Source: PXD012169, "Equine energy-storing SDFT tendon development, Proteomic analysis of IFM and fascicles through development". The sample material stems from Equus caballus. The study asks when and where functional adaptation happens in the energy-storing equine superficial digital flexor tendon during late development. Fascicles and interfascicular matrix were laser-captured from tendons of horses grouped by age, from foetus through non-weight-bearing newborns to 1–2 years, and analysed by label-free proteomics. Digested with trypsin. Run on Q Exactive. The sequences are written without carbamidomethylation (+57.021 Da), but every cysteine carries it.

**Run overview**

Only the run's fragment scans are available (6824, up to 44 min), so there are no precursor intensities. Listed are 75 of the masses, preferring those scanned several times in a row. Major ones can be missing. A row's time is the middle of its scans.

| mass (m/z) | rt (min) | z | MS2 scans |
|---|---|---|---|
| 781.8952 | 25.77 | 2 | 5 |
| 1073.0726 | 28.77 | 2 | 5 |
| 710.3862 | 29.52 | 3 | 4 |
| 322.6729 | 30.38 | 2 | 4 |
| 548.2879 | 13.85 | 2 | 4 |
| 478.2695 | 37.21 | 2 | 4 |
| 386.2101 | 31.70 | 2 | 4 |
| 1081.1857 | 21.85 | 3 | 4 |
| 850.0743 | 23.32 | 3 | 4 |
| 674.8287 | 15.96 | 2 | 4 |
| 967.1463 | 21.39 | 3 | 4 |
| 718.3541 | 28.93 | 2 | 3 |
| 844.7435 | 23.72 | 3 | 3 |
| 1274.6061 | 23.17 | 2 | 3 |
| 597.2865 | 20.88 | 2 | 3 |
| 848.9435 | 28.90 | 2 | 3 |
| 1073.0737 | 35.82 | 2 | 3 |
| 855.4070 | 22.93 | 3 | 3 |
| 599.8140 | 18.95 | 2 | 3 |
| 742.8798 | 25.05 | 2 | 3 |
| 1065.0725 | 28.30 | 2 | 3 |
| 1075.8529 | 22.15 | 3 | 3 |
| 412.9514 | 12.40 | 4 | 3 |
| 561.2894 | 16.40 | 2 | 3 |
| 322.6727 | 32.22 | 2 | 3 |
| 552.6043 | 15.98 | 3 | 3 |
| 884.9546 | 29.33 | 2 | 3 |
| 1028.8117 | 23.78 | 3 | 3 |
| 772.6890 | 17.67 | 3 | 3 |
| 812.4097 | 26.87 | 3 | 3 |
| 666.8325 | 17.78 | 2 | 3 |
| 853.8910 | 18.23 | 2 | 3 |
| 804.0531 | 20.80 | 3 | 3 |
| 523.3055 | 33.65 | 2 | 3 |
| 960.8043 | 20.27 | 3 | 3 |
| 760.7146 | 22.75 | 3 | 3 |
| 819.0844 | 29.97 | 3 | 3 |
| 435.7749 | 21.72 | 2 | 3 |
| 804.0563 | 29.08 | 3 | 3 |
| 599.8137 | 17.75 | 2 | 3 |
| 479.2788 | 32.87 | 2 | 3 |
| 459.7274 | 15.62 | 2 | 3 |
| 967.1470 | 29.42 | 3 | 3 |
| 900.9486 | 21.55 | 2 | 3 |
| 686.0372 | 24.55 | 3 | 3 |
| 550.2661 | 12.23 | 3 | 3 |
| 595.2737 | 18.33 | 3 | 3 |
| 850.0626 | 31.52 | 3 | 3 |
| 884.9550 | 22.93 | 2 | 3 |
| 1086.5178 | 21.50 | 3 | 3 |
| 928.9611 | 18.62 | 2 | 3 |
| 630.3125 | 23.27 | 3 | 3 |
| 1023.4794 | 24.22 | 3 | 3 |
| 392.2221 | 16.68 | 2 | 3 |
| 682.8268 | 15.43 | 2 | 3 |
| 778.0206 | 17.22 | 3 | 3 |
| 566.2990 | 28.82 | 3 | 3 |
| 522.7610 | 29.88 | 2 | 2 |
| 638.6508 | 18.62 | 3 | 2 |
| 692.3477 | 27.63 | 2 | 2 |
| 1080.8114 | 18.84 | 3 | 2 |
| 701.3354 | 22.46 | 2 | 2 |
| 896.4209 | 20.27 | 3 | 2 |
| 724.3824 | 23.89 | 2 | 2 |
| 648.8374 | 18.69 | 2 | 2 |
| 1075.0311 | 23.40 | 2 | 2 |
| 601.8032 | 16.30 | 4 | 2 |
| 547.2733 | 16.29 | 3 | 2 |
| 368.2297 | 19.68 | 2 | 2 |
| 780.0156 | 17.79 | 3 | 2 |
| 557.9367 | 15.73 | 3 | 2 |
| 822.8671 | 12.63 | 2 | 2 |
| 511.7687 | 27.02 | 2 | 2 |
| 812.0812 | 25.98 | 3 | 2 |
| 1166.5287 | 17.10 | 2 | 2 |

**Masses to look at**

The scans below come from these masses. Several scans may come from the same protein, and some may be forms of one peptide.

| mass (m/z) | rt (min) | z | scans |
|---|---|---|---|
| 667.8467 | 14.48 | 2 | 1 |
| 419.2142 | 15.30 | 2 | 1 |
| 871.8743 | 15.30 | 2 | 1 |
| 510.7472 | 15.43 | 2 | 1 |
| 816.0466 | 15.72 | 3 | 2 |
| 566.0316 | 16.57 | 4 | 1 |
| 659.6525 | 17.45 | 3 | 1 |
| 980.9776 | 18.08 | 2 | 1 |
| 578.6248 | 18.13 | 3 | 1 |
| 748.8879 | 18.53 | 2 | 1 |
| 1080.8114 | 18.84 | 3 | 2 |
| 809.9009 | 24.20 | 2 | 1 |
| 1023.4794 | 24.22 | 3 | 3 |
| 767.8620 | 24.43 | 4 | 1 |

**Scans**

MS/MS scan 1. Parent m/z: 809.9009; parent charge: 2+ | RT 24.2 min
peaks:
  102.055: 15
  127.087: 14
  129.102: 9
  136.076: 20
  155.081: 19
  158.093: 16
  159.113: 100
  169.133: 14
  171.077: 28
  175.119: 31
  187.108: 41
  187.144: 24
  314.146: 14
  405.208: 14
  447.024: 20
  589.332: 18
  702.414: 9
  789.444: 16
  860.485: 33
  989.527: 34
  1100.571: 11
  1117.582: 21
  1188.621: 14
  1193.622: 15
Labelled peaks:
175.119 y1 +R
405.208 y3 +TQ[+0.9840]
589.332 y5 +AL
702.414 y6 +L
789.444 y7 +S
860.485 y8 +A
989.527 y9 +E
1117.582 y10 +Q
1188.621 y11 +A
187.108 b2 +SV
158.093 y1-NH3
1100.571 y10-NH3
159.113 a2
102.055 imm E
Top candidate: SVEDAQEASLALTQ[+0.9840]R
Estimated confidence: near certain, 98%
Source protein: Collagen alpha-3(VI) chain (COL6A3, A0A5F5PTP6)

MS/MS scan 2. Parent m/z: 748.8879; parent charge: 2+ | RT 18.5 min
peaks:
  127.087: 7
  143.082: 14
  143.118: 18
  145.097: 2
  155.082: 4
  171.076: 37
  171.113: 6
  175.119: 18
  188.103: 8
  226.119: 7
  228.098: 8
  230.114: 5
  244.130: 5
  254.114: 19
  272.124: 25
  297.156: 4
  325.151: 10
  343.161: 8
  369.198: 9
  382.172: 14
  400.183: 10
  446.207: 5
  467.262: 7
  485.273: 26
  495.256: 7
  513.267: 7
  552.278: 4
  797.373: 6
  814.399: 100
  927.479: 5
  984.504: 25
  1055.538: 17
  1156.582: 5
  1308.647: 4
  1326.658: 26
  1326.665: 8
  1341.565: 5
Labelled peaks:
175.119 y1 +R
369.198 y3 +GH
814.399 y7
927.479 y8 +L
984.504 y9 +G
1055.538 y10 +A
1156.582 y11 +T
1326.658 y13 +P[+15.9949]G
171.113 b2 +GL
513.267 b6
797.373 y7-NH3
1308.647 y13-H2O
495.256 b6-H2O
552.278 b7-H2O
143.118 a2
485.273 a6
143.082 int(P[+15.9949]G-CO)
171.076 int(P[+15.9949]G)
230.114 int(GTA)
254.114 int(P[+15.9949]GT-H2O)
272.124 int(P[+15.9949]GT)
343.161 int(P[+15.9949]GTA)
400.183 int(P[+15.9949]GTAG)
446.207 int(P[+15.9949]GM[+15.9949]K)
Top candidate: GLP[+15.9949]GTAGLP[+15.9949]GM[+15.9949]KGHR
Estimated confidence: likely, 70%
Source protein: Collagen type I alpha 1 chain (COL1A1, A0A9L0RB71), if the peptide is right

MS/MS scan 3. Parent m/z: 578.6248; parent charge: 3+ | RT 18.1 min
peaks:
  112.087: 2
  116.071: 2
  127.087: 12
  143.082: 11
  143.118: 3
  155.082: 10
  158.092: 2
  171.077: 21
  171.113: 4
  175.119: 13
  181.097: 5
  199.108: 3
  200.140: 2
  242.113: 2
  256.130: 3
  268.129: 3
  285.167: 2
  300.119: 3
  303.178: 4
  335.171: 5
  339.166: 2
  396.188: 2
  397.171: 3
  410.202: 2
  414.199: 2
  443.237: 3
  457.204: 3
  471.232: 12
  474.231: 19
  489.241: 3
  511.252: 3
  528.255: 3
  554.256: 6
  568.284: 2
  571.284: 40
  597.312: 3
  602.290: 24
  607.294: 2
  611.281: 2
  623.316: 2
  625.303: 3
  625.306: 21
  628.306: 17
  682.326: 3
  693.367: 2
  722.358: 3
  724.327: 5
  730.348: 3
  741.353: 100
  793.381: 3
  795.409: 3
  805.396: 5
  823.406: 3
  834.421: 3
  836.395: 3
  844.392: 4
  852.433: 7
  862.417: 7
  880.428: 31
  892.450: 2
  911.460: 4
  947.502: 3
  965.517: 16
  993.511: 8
Labelled peaks:
175.119 y1 +R
181.097 y3(2+) +GE
474.231 y4 +P[+15.9949]
571.284 y5 +P
628.306 y6 +G
741.353 y7 +P[+15.9949]
911.460 y9 +GL
285.167 b3 +GAR
471.232 b5 +GE
568.284 b6 +P
625.306 b7 +G
722.358 b8 +P
823.406 b9 +T
880.428 b10 +G
993.511 b11 +L
158.092 y1-NH3
457.204 y4-NH3
554.256 y5-NH3
611.281 y6-NH3
724.327 y7-NH3
623.316 y13-H2O(2+)
607.294 b7-H2O
805.396 b9-H2O
862.417 b10-H2O
443.237 a5
597.312 a7
795.409 a9
852.433 a10
965.517 a11
127.087 int(PG-CO)
143.082 int(P[+15.9949]G-CO)
143.118 int(GL-CO)
155.082 int(PG)
171.077 int(P[+15.9949]G)
171.113 int(GL)
199.108 int(PT)
256.130 int(GPT)
268.129 int(P[+15.9949]GP)
300.119 int(P[+15.9949]GE)
397.171 int(PP[+15.9949]GE)
410.202 int(PGPTG)
112.087 imm R-NH3
Top candidate: GARGEPGPTGLP[+15.9949]GPP[+15.9949]GER
Estimated confidence: likely, 75%
Source protein: Collagen type I alpha 1 chain (COL1A1, A0A9L0RB71), if the peptide is right

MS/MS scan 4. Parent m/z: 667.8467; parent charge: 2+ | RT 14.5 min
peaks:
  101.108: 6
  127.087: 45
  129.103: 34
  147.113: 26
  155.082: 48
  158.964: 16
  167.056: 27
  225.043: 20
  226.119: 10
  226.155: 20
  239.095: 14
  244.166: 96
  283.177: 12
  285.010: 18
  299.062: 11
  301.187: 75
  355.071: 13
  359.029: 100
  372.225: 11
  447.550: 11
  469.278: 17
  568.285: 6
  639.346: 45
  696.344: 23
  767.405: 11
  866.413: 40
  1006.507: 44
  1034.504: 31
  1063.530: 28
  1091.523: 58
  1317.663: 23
Labelled peaks:
147.113 y1 +K
244.166 y2 +P
301.187 y3 +G
372.225 y4 +A
469.278 y5 +P
639.346 y7 +P[+15.9949]G
767.405 y9 +GA
155.082 b2 +GP
226.119 b3 +A
568.285 b6 +GER
696.344 b8 +GA
866.413 b10 +P[+15.9949]G
1034.504 b12 +PA
1091.523 b13 +G
129.103 y1-H2O
226.155 y2-H2O
283.177 y3-H2O
127.087 a2
1006.507 a12
1063.530 a13
101.108 imm K
Top candidate: GPAGERGAP[+15.9949]GPAGPK
Estimated confidence: likely, 75%
Source protein: Collagen type I alpha 1 chain (COL1A1, A0A9L0RB71), if the peptide is right

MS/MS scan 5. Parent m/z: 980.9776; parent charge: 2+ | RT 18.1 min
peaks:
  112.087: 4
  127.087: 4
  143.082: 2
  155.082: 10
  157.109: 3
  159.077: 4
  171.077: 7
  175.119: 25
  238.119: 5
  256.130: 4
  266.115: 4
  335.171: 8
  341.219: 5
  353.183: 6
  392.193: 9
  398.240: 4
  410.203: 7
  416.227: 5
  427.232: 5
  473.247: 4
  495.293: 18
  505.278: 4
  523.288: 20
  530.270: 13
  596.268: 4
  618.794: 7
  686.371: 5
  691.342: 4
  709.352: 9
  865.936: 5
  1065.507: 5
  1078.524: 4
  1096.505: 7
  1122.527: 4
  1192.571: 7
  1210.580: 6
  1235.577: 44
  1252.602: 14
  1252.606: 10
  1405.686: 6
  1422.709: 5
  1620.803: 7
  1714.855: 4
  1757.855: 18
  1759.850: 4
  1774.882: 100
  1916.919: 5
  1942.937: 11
Labelled peaks:
175.119 y1 +R
416.227 y4 +P[+15.9949]GA
473.247 y5 +G
530.270 y6 +G
686.371 y7 +R
1252.602 y13
1422.709 y15 +GL
1620.803 y17 +PT
1774.882 y19 +PG
596.268 b7
709.352 b8 +L
157.109 y1-H2O
1065.507 y11-NH3
1122.527 y12-NH3
1235.577 y13-NH3
1405.686 y15-NH3
1757.855 y19-NH3
266.115 b3-H2O
691.342 b8-H2O
159.077 a2
256.130 a3
127.087 int(PG-CO)
143.082 int(P[+15.9949]G-CO)
155.082 int(PG)
171.077 int(P[+15.9949]G)
353.183 int(PGPT)
410.203 int(PGPTG)
523.288 int(PGPTGL)
112.087 imm R-NH3
Top candidate: GEPGPTGLP[+15.9949]GPP[+15.9949]GERGGP[+15.9949]GAR
Estimated confidence: likely, 70%
Source protein: Collagen type I alpha 1 chain (COL1A1, A0A9L0RB71), if the peptide is right

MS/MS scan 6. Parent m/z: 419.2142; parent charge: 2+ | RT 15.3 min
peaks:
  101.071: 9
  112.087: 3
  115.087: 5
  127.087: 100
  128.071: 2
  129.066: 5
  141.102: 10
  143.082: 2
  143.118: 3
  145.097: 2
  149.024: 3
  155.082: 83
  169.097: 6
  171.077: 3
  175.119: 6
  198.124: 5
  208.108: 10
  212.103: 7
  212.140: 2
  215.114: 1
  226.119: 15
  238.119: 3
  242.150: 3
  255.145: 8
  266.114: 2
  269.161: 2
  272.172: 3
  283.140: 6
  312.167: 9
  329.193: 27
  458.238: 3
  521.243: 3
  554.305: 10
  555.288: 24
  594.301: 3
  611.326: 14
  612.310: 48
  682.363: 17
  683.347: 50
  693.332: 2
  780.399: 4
Labelled peaks:
175.119 y1 +R
458.238 y4 +PGE
555.288 y5 +P
612.310 y6 +G
683.347 y7 +A
780.399 y8 +P
155.082 b2 +GP
226.119 b3 +A
283.140 b4 +G
594.301 y6-H2O
208.108 b3-H2O
127.087 a2
198.124 a3
255.145 a4
101.071 int(AG-CO)
129.066 int(AG)
141.102 int(PA-CO)
169.097 int(PA)
112.087 imm R-NH3
Top candidate: GPAGPPGER
Estimated confidence: near certain, 99%
Source protein: Collagen type V alpha 1 chain (COL5A1, A0A5F5PRZ7)

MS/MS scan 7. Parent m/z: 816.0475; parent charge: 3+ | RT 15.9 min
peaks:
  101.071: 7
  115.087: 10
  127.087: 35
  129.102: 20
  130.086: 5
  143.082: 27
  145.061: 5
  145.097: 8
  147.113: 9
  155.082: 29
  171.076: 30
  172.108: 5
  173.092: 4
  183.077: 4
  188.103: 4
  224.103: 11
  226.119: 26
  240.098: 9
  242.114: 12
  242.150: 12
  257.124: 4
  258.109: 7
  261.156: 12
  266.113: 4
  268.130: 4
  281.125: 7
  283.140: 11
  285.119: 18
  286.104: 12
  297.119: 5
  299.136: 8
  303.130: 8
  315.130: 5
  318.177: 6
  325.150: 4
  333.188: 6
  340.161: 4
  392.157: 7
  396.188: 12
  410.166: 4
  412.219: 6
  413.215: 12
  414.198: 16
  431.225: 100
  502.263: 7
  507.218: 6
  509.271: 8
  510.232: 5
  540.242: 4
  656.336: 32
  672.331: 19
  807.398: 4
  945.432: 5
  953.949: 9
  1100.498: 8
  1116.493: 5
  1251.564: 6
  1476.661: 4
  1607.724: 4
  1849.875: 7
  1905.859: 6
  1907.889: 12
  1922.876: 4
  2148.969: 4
Labelled peaks:
147.113 y1 +K
261.156 y2 +N
318.177 y3 +G
431.225 y4 +P[+15.9949]
502.263 y5 +A
672.331 y7 +P[+15.9949]G
945.432 y10 +SGE
1116.493 y12 +GN
1849.875 y20
953.949 y21(2+) +G
171.076 b2 +GP[+15.9949]
258.109 b3 +S
315.130 b4 +G
540.242 b6 +PQ
129.102 y1-H2O
130.086 y1-NH3
413.215 y4-H2O
414.198 y4-NH3
240.098 b3-H2O
297.119 b4-H2O
143.082 a2
127.087 int(GP-CO)
145.061 int(SG)
155.082 int(GP)
224.103 int(SGP-H2O)
226.119 int(PQ)
242.114 int(SGP)
268.130 int(GPP[+15.9949])
283.140 int(GPQ)
285.119 int(P[+15.9949]GN)
299.136 int(GPSG)
325.150 int(GPP[+15.9949]G)
340.161 int(GPQG)
101.071 imm Q
Top candidate: GP[+15.9949]SGPQGPSGPP[+15.9949]GPKGNSGEP[+15.9949]GAP[+15.9949]GNK
Estimated confidence: long shot, 20%
Could also be: GPSGP[+15.9949]QGPSGPP[+15.9949]GPKGNSGEP[+15.9949]GAP[+15.9949]GNK (long shot, 10%)
Localization is not certain.
Source protein: Collagen type I alpha 1 chain (COL1A1, A0A9L0RB71), if the peptide is right

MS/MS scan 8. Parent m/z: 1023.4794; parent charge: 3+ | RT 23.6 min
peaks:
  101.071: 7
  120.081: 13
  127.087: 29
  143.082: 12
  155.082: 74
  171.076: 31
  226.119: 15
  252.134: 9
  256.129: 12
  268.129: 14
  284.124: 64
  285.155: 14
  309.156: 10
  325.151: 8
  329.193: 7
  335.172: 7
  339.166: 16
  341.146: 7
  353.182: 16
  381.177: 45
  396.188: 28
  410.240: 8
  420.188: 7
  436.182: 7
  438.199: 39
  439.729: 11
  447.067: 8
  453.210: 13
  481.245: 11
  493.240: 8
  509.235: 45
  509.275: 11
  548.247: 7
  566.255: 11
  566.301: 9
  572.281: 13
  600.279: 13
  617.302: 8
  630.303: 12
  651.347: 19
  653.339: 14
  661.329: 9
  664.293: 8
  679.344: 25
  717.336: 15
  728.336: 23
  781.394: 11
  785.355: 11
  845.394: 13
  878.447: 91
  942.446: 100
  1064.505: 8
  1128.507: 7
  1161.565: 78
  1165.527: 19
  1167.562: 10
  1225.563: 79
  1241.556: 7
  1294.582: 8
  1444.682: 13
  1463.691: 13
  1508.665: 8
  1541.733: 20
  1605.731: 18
Labelled peaks:
329.193 y3 +GPR
630.303 y6 +GP[+15.9949]M
717.336 y7 +S
845.394 y9 +GA
942.446 y10 +P
1128.507 y12 +GE
1225.563 y13 +P
1605.731 y17
679.344 b8
1463.691 b16
661.329 b8-H2O
651.347 a8
226.119 int(PGA)
252.134 int(GPP)
268.129 int(P[+15.9949]GP)
284.124 int(PGE)
309.156 int(GPPG)
325.151 int(GPP[+15.9949]G)
339.166 int(PP[+15.9949]GA)
341.146 int(GEPG)
381.177 int(P[+15.9949]GPP[+15.9949])
396.188 int(P[+15.9949]GPQ)
438.199 int(P[+15.9949]GPP[+15.9949]G)
453.210 int(P[+15.9949]GPQG)
509.235 int(P[+15.9949]GPP[+15.9949]GA)
600.279 int(P[+15.9949]GPQGF)
101.071 imm Q
120.081 imm F
Top candidate: GLP[+15.9949]GPP[+15.9949]GAP[+15.9949]GPQGFQGPPGEPGEPGASGP[+15.9949]MGPR
Estimated confidence: long shot, 30%
Source protein: Collagen type I alpha 1 chain (COL1A1, A0A9L0RB71), if the peptide is right

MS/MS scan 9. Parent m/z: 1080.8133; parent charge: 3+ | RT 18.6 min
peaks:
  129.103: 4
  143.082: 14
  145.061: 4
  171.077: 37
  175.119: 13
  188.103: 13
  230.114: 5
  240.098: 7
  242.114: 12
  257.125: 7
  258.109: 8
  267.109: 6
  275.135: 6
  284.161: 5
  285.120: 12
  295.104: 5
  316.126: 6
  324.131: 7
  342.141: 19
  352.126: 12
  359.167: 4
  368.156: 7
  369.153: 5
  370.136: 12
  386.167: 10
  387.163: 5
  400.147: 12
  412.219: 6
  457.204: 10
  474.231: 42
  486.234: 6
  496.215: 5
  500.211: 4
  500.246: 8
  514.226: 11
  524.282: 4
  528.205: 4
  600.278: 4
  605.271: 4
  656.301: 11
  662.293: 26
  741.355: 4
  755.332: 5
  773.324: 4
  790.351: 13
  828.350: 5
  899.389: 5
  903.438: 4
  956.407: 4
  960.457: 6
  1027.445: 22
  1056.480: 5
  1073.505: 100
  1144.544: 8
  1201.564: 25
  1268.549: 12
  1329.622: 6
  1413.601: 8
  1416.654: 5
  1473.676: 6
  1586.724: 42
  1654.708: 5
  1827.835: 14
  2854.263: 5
Labelled peaks:
175.119 y1 +R
474.231 y4 +P[+15.9949]GE
605.271 y5 +M
662.293 y6 +G
790.351 y7 +Q
903.438 y8 +L
960.457 y9 +G
1073.505 y10 +P[+15.9949]
1144.544 y11 +A
1201.564 y12 +G
1329.622 y13 +Q
1416.654 y14 +S
1473.676 y15 +G
1586.724 y16 +P[+15.9949]
1827.835 y19 +P[+15.9949]GA
2854.263 y31
145.061 b2 +GS
316.126 b4 +NG
387.163 b5 +A
500.211 b6 +P[+15.9949]
1413.601 b17
1654.708 b20 +P[+15.9949]GA
956.407 b23(2+) +P[+15.9949]GS
457.204 y4-NH3
773.324 y7-NH3
1056.480 y10-NH3
369.153 b5-H2O
370.136 b5-NH3
359.167 a5
143.082 int(P[+15.9949]G-CO)
171.077 int(P[+15.9949]G)
240.098 int(P[+15.9949]GS-H2O)
242.114 int(GAP[+15.9949])
257.125 int(QGA)
258.109 int(P[+15.9949]GS)
284.161 int(P[+15.9949]GL)
285.120 int(P[+15.9949]GN)
386.167 int(P[+15.9949]GSQ)
400.147 int(P[+15.9949]GND)
412.219 int(P[+15.9949]GLQ)
514.226 int(P[+15.9949]GSQGA)
528.205 int(P[+15.9949]GNDGA)
600.278 int(P[+15.9949]GLQGM)
Top candidate: GSNGAP[+15.9949]GNDGAKGDAGAP[+15.9949]GAP[+15.9949]GSQGAP[+15.9949]GLQGMP[+15.9949]GER
Estimated confidence: likely, 70%
Source protein: Collagen type I alpha 1 chain (COL1A1, A0A9L0RB71), if the peptide is right

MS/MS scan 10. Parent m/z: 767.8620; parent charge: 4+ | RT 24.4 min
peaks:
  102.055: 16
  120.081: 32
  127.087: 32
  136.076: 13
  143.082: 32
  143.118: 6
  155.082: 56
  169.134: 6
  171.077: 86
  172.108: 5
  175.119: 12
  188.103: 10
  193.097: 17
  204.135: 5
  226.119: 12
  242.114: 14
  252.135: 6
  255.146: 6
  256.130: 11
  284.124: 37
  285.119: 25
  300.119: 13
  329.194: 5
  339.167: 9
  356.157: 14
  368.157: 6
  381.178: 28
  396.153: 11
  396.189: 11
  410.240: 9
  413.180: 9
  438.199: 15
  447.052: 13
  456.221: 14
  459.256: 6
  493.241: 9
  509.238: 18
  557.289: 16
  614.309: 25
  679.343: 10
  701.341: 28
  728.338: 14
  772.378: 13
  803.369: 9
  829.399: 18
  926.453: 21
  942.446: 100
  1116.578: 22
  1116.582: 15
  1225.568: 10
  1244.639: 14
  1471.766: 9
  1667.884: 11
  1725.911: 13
Labelled peaks:
175.119 y1 +R
329.194 y3 +GP
557.289 y5 +PM
614.309 y6 +G
701.341 y7 +S
772.378 y8 +A
829.399 y9 +G
942.446 y10 +P[+15.9949]
1225.568 y13 +PGE
803.369 y17(2+)
679.343 b8
255.146 y2-NH3
143.118 a2
242.114 int(P[+15.9949]GA)
252.135 int(GPP)
284.124 int(PGE)
300.119 int(GEP[+15.9949])
339.167 int(PP[+15.9949]GA)
381.178 int(P[+15.9949]GPP[+15.9949])
396.189 int(P[+15.9949]GPQ)
438.199 int(P[+15.9949]GPP[+15.9949]G)
509.238 int(P[+15.9949]GPP[+15.9949]GA)
102.055 imm E
120.081 imm F
Top candidate: GLP[+15.9949]GPP[+15.9949]GAP[+15.9949]GPQGFQGPPGEPGEP[+15.9949]GASGPMGPR
Estimated confidence: long shot, 35%
Source protein: Collagen type I alpha 1 chain (COL1A1, A0A9L0RB71), if the peptide is right

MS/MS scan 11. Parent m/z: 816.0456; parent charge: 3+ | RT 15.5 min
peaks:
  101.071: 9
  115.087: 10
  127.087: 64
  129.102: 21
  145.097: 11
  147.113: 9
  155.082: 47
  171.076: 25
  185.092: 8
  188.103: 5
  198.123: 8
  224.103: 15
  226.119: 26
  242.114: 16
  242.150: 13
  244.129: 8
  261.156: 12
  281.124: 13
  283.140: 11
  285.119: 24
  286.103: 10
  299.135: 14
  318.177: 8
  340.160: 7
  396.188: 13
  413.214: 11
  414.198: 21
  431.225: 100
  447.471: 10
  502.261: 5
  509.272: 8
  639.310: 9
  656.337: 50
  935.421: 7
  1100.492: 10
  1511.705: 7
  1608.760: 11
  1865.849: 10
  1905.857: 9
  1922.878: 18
Labelled peaks:
147.113 y1 +K
261.156 y2 +N
318.177 y3 +G
431.225 y4 +P[+15.9949]
502.261 y5 +A
656.337 y7 +PG
1100.492 y12
1511.705 y16
1608.760 y17 +P
1865.849 y20 +P[+15.9949]SG
1922.878 y21 +G
155.082 b2 +GP
242.114 b3 +S
299.135 b4 +G
396.188 b5 +P
935.421 b11
129.102 y1-H2O
244.129 y2-NH3
413.214 y4-H2O
414.198 y4-NH3
639.310 y7-NH3
1905.857 y21-NH3
224.103 b3-H2O
281.124 b4-H2O
127.087 a2
171.076 int(GP[+15.9949])
185.092 int(PS)
198.123 int(PQ-CO)
226.119 int(PQ)
242.150 int(P[+15.9949]K)
283.140 int(GPQ)
285.119 int(P[+15.9949]GN)
340.160 int(GPQG)
509.272 int(PP[+15.9949]GP[+15.9949]K)
101.071 imm Q
Top candidate: GPSGPQGP[+15.9949]SGPP[+15.9949]GP[+15.9949]KGNSGEPGAP[+15.9949]GNK
Estimated confidence: toss-up, 55%
Could also be: GPSGPQGPSGP[+15.9949]P[+15.9949]GP[+15.9949]KGNSGEPGAP[+15.9949]GNK (long shot, 10%); GPSGP[+15.9949]QGPSGPP[+15.9949]GP[+15.9949]KGNSGEPGAP[+15.9949]GNK (long shot, 5%)
Localization is not certain.
Source protein: Collagen type I alpha 1 chain (COL1A1, A0A9L0RB71), if the peptide is right

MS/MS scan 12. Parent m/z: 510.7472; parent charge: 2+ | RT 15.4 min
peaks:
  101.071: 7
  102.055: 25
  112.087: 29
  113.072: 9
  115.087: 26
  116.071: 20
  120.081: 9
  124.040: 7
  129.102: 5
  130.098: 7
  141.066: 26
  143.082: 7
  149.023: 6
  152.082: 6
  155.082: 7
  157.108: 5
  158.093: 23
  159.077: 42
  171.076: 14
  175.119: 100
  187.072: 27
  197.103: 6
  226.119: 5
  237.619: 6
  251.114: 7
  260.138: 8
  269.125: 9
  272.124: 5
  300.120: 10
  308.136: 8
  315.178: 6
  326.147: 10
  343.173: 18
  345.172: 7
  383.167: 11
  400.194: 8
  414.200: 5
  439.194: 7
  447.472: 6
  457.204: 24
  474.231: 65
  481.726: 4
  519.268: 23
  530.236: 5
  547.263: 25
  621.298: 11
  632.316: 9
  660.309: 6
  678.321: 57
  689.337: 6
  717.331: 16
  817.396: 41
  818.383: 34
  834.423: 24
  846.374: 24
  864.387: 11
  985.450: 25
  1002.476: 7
Labelled peaks:
175.119 y1 +R
474.231 y4 +P[+15.9949]GE
237.619 y4(2+)
621.298 y5 +F
678.321 y6 +G
834.423 y7 +R
187.072 b2 +GE
343.173 b3 +R
400.194 b4 +G
547.263 b5 +F
660.309 b6 +P[+15.9949]
717.331 b7 +G
846.374 b8 +E
157.108 y1-H2O
158.093 y1-NH3
457.204 y4-NH3
817.396 y7-NH3
326.147 b3-NH3
383.167 b4-NH3
530.236 b5-NH3
159.077 a2
315.178 a3
519.268 a5
632.316 a6
689.337 a7
818.383 a8
143.082 int(P[+15.9949]G-CO)
171.076 int(P[+15.9949]G)
300.120 int(P[+15.9949]GE)
102.055 imm E
112.087 imm R-NH3
120.081 imm F
Top candidate: GERGFP[+15.9949]GER
Estimated confidence: likely, 75%
Source protein: Collagen type I alpha 1 chain (COL1A1, A0A9L0RB71), if the peptide is right

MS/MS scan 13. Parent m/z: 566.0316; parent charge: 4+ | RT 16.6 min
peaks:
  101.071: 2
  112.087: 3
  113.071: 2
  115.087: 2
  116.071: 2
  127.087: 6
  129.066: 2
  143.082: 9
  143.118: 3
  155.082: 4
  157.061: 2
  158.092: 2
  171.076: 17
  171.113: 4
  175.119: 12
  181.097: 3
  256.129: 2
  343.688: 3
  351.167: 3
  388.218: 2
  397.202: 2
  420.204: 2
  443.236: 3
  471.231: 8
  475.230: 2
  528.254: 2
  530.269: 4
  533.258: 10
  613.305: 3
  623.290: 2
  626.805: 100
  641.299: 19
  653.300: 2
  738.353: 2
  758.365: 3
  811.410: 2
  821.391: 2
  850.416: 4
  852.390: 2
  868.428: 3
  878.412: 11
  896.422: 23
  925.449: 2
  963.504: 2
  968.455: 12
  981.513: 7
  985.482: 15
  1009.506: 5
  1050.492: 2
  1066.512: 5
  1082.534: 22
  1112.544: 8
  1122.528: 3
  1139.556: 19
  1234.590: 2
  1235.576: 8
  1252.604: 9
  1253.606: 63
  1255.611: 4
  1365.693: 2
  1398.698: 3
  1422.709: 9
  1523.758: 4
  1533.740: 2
Labelled peaks:
175.119 y1 +R
530.269 y6
343.688 y7(2+) +R
985.482 y10 +P[+15.9949]GE
1082.534 y11 +P
1139.556 y12 +G
1252.604 y13 +P[+15.9949]
626.805 y13(2+)
1365.693 y14 +L
1422.709 y15 +G
1523.758 y16 +T
129.066 b2 +GA
471.231 b5 +RGE
641.299 b7 +P[+15.9949]G
738.353 b8 +P
420.204 b9(2+) +T
896.422 b10 +G
1009.506 b11 +L
158.092 y1-NH3
968.455 y10-NH3
533.258 y11-NH3(2+)
1122.528 y12-NH3
1234.590 y13-H2O
1235.576 y13-NH3
623.290 b7-H2O
821.391 b9-H2O
878.412 b10-H2O
101.071 a2
443.236 a5
613.305 a7
868.428 a10
981.513 a11
127.087 int(GP-CO)
143.082 int(P[+15.9949]G-CO)
143.118 int(GL-CO)
155.082 int(GP)
171.076 int(P[+15.9949]G)
171.113 int(GL)
256.129 int(GPT)
112.087 imm R-NH3
Top candidate: GARGEP[+15.9949]GPTGLP[+15.9949]GPP[+15.9949]GERGGP[+15.9949]GAR
Estimated confidence: likely, 75%
Source protein: Collagen type I alpha 1 chain (COL1A1, A0A9L0RB71), if the peptide is right

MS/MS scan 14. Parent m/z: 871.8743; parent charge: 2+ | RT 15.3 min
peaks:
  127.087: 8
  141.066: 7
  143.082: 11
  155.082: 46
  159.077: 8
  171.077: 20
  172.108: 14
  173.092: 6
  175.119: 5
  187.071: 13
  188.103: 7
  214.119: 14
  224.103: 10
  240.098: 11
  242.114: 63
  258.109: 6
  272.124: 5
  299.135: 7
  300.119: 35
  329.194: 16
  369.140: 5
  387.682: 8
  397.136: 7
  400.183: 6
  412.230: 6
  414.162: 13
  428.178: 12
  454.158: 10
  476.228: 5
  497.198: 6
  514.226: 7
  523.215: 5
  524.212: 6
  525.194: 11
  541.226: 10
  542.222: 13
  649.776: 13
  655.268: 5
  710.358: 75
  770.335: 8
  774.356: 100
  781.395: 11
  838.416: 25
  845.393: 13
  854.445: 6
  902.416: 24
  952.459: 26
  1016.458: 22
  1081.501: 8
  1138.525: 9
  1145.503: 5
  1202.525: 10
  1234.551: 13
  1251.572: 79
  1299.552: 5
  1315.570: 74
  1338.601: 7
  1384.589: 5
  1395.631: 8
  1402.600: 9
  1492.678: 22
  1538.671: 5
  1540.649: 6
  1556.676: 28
Labelled peaks:
175.119 y1 +R
329.194 y3 +GP
476.228 y4 +M[+15.9949]
774.356 y7 +P[+15.9949]GQ
845.393 y8 +A
902.416 y9 +G
1016.458 y10 +N
1145.503 y11 +E
1202.525 y12 +G
1315.570 y13 +P[+15.9949]
1402.600 y14 +S
1556.676 y16 +PG
187.071 b2 +GE
428.178 b5 +PGS
541.226 b6 +P[+15.9949]
412.230 y4-CH4SO
710.358 y7-CH4SO
781.395 y8-CH4SO
838.416 y9-CH4SO
952.459 y10-CH4SO
1081.501 y11-CH4SO
1138.525 y12-CH4SO
1251.572 y13-CH4SO
649.776 y13-NH3(2+)
1338.601 y14-CH4SO
1384.589 y14-H2O
1395.631 y15-CH4SO
1492.678 y16-CH4SO
1538.671 y16-H2O
770.335 y16-NH3(2+)
523.215 b6-H2O
159.077 a2
400.183 a5
224.103 int(PGS-H2O)
240.098 int(GSP[+15.9949]-H2O)
242.114 int(PGS)
258.109 int(GSP[+15.9949])
299.135 int(P[+15.9949]GQ)
300.119 int(P[+15.9949]GE)
414.162 int(P[+15.9949]GEN)
542.222 int(P[+15.9949]GENGA)
Top candidate: GEPGSP[+15.9949]GENGAP[+15.9949]GQM[+15.9949]GPR
Estimated confidence: likely, 75%
Source protein: Collagen type I alpha 1 chain (COL1A1, A0A9L0RB71), if the peptide is right

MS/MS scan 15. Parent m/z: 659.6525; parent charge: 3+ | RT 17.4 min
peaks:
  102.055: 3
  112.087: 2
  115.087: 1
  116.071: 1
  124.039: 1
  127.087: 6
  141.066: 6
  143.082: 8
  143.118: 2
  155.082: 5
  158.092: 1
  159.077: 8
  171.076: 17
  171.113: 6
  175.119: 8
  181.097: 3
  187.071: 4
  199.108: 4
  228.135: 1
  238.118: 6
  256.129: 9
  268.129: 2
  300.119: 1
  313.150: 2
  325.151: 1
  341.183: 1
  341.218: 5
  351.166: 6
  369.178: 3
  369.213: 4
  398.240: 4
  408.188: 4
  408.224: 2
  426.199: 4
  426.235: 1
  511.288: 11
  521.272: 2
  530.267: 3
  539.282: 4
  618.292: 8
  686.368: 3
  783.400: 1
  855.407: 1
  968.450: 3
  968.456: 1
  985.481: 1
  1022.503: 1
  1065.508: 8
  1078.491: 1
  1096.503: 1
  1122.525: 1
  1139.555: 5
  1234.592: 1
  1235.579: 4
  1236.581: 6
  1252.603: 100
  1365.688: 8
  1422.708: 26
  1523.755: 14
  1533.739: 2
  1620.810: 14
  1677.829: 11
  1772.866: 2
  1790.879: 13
Labelled peaks:
175.119 y1 +R
530.267 y6
686.368 y7 +R
985.481 y10 +P[+15.9949]GE
1139.555 y12 +GP
1252.603 y13 +P[+15.9949]
1365.688 y14 +L
1422.708 y15 +G
1523.755 y16 +T
1620.810 y17 +P
1677.829 y18 +G
1790.879 y19 +P[+15.9949]
187.071 b2 +GE
300.119 b3 +P[+15.9949]
158.092 y1-NH3
855.407 y9-NH3
968.456 y10-NH3
1065.508 y11-NH3
1122.525 y12-NH3
1234.592 y13-H2O
1235.579 y13-NH3
618.292 y13-NH3(2+)
1772.866 y19-H2O
159.077 a2
127.087 int(GP-CO)
143.082 int(P[+15.9949]G-CO)
143.118 int(GL-CO)
155.082 int(GP)
171.076 int(P[+15.9949]G)
171.113 int(GL)
181.097 int(PT-H2O)
199.108 int(PT)
238.118 int(GPT-H2O)
256.129 int(GPT)
268.129 int(P[+15.9949]GP)
313.150 int(GPTG)
325.151 int(GPP[+15.9949]G)
341.183 int(GLP[+15.9949]G)
369.178 int(P[+15.9949]GPT)
369.213 int(PTGL)
426.199 int(P[+15.9949]GPTG)
539.282 int(P[+15.9949]GPTGL)
102.055 imm E
112.087 imm R-NH3
Top candidate: GEP[+15.9949]GPTGLP[+15.9949]GPP[+15.9949]GERGGP[+15.9949]GAR
Estimated confidence: likely, 75%
Source protein: Collagen type I alpha 1 chain (COL1A1, A0A9L0RB71), if the peptide is right

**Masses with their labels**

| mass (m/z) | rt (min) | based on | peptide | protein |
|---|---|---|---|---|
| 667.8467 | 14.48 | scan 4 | GPAGERGAP[+15.9949]GPAGPK (uncertain) | COL1A1, if the peptide is right |
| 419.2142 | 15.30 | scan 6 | GPAGPPGER | COL5A1 |
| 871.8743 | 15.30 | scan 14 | GEPGSP[+15.9949]GENGAP[+15.9949]GQM[+15.9949]GPR (uncertain) | COL1A1, if the peptide is right |
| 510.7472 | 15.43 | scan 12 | GERGFP[+15.9949]GER (uncertain) | COL1A1, if the peptide is right |
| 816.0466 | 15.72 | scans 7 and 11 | GPSGPQGP[+15.9949]SGPP[+15.9949]GP[+15.9949]KGNSGEPGAP[+15.9949]GNK (uncertain) | COL1A1, if the peptide is right |
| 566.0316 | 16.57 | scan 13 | GARGEP[+15.9949]GPTGLP[+15.9949]GPP[+15.9949]GERGGP[+15.9949]GAR (uncertain) | COL1A1, if the peptide is right |
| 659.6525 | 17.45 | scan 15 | GEP[+15.9949]GPTGLP[+15.9949]GPP[+15.9949]GERGGP[+15.9949]GAR (uncertain) | COL1A1, if the peptide is right |
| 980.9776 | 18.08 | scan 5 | GEPGPTGLP[+15.9949]GPP[+15.9949]GERGGP[+15.9949]GAR (uncertain) | COL1A1, if the peptide is right |
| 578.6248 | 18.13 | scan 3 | GARGEPGPTGLP[+15.9949]GPP[+15.9949]GER (uncertain) | COL1A1, if the peptide is right |
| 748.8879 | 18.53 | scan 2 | GLP[+15.9949]GTAGLP[+15.9949]GM[+15.9949]KGHR (uncertain) | COL1A1, if the peptide is right |
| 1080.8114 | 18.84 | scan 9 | GSNGAP[+15.9949]GNDGAKGDAGAP[+15.9949]GAP[+15.9949]GSQGAP[+15.9949]GLQGMP[+15.9949]GER (uncertain) | COL1A1, if the peptide is right |
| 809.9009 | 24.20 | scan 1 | SVEDAQEASLALTQ[+0.9840]R | COL6A3 |
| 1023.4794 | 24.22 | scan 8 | GLP[+15.9949]GPP[+15.9949]GAP[+15.9949]GPQGFQGPPGEPGEPGASGP[+15.9949]MGPR (only a guess) | COL1A1, if the peptide is right |
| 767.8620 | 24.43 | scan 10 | GLP[+15.9949]GPP[+15.9949]GAP[+15.9949]GPQGFQGPPGEPGEP[+15.9949]GASGPMGPR (only a guess) | COL1A1, if the peptide is right |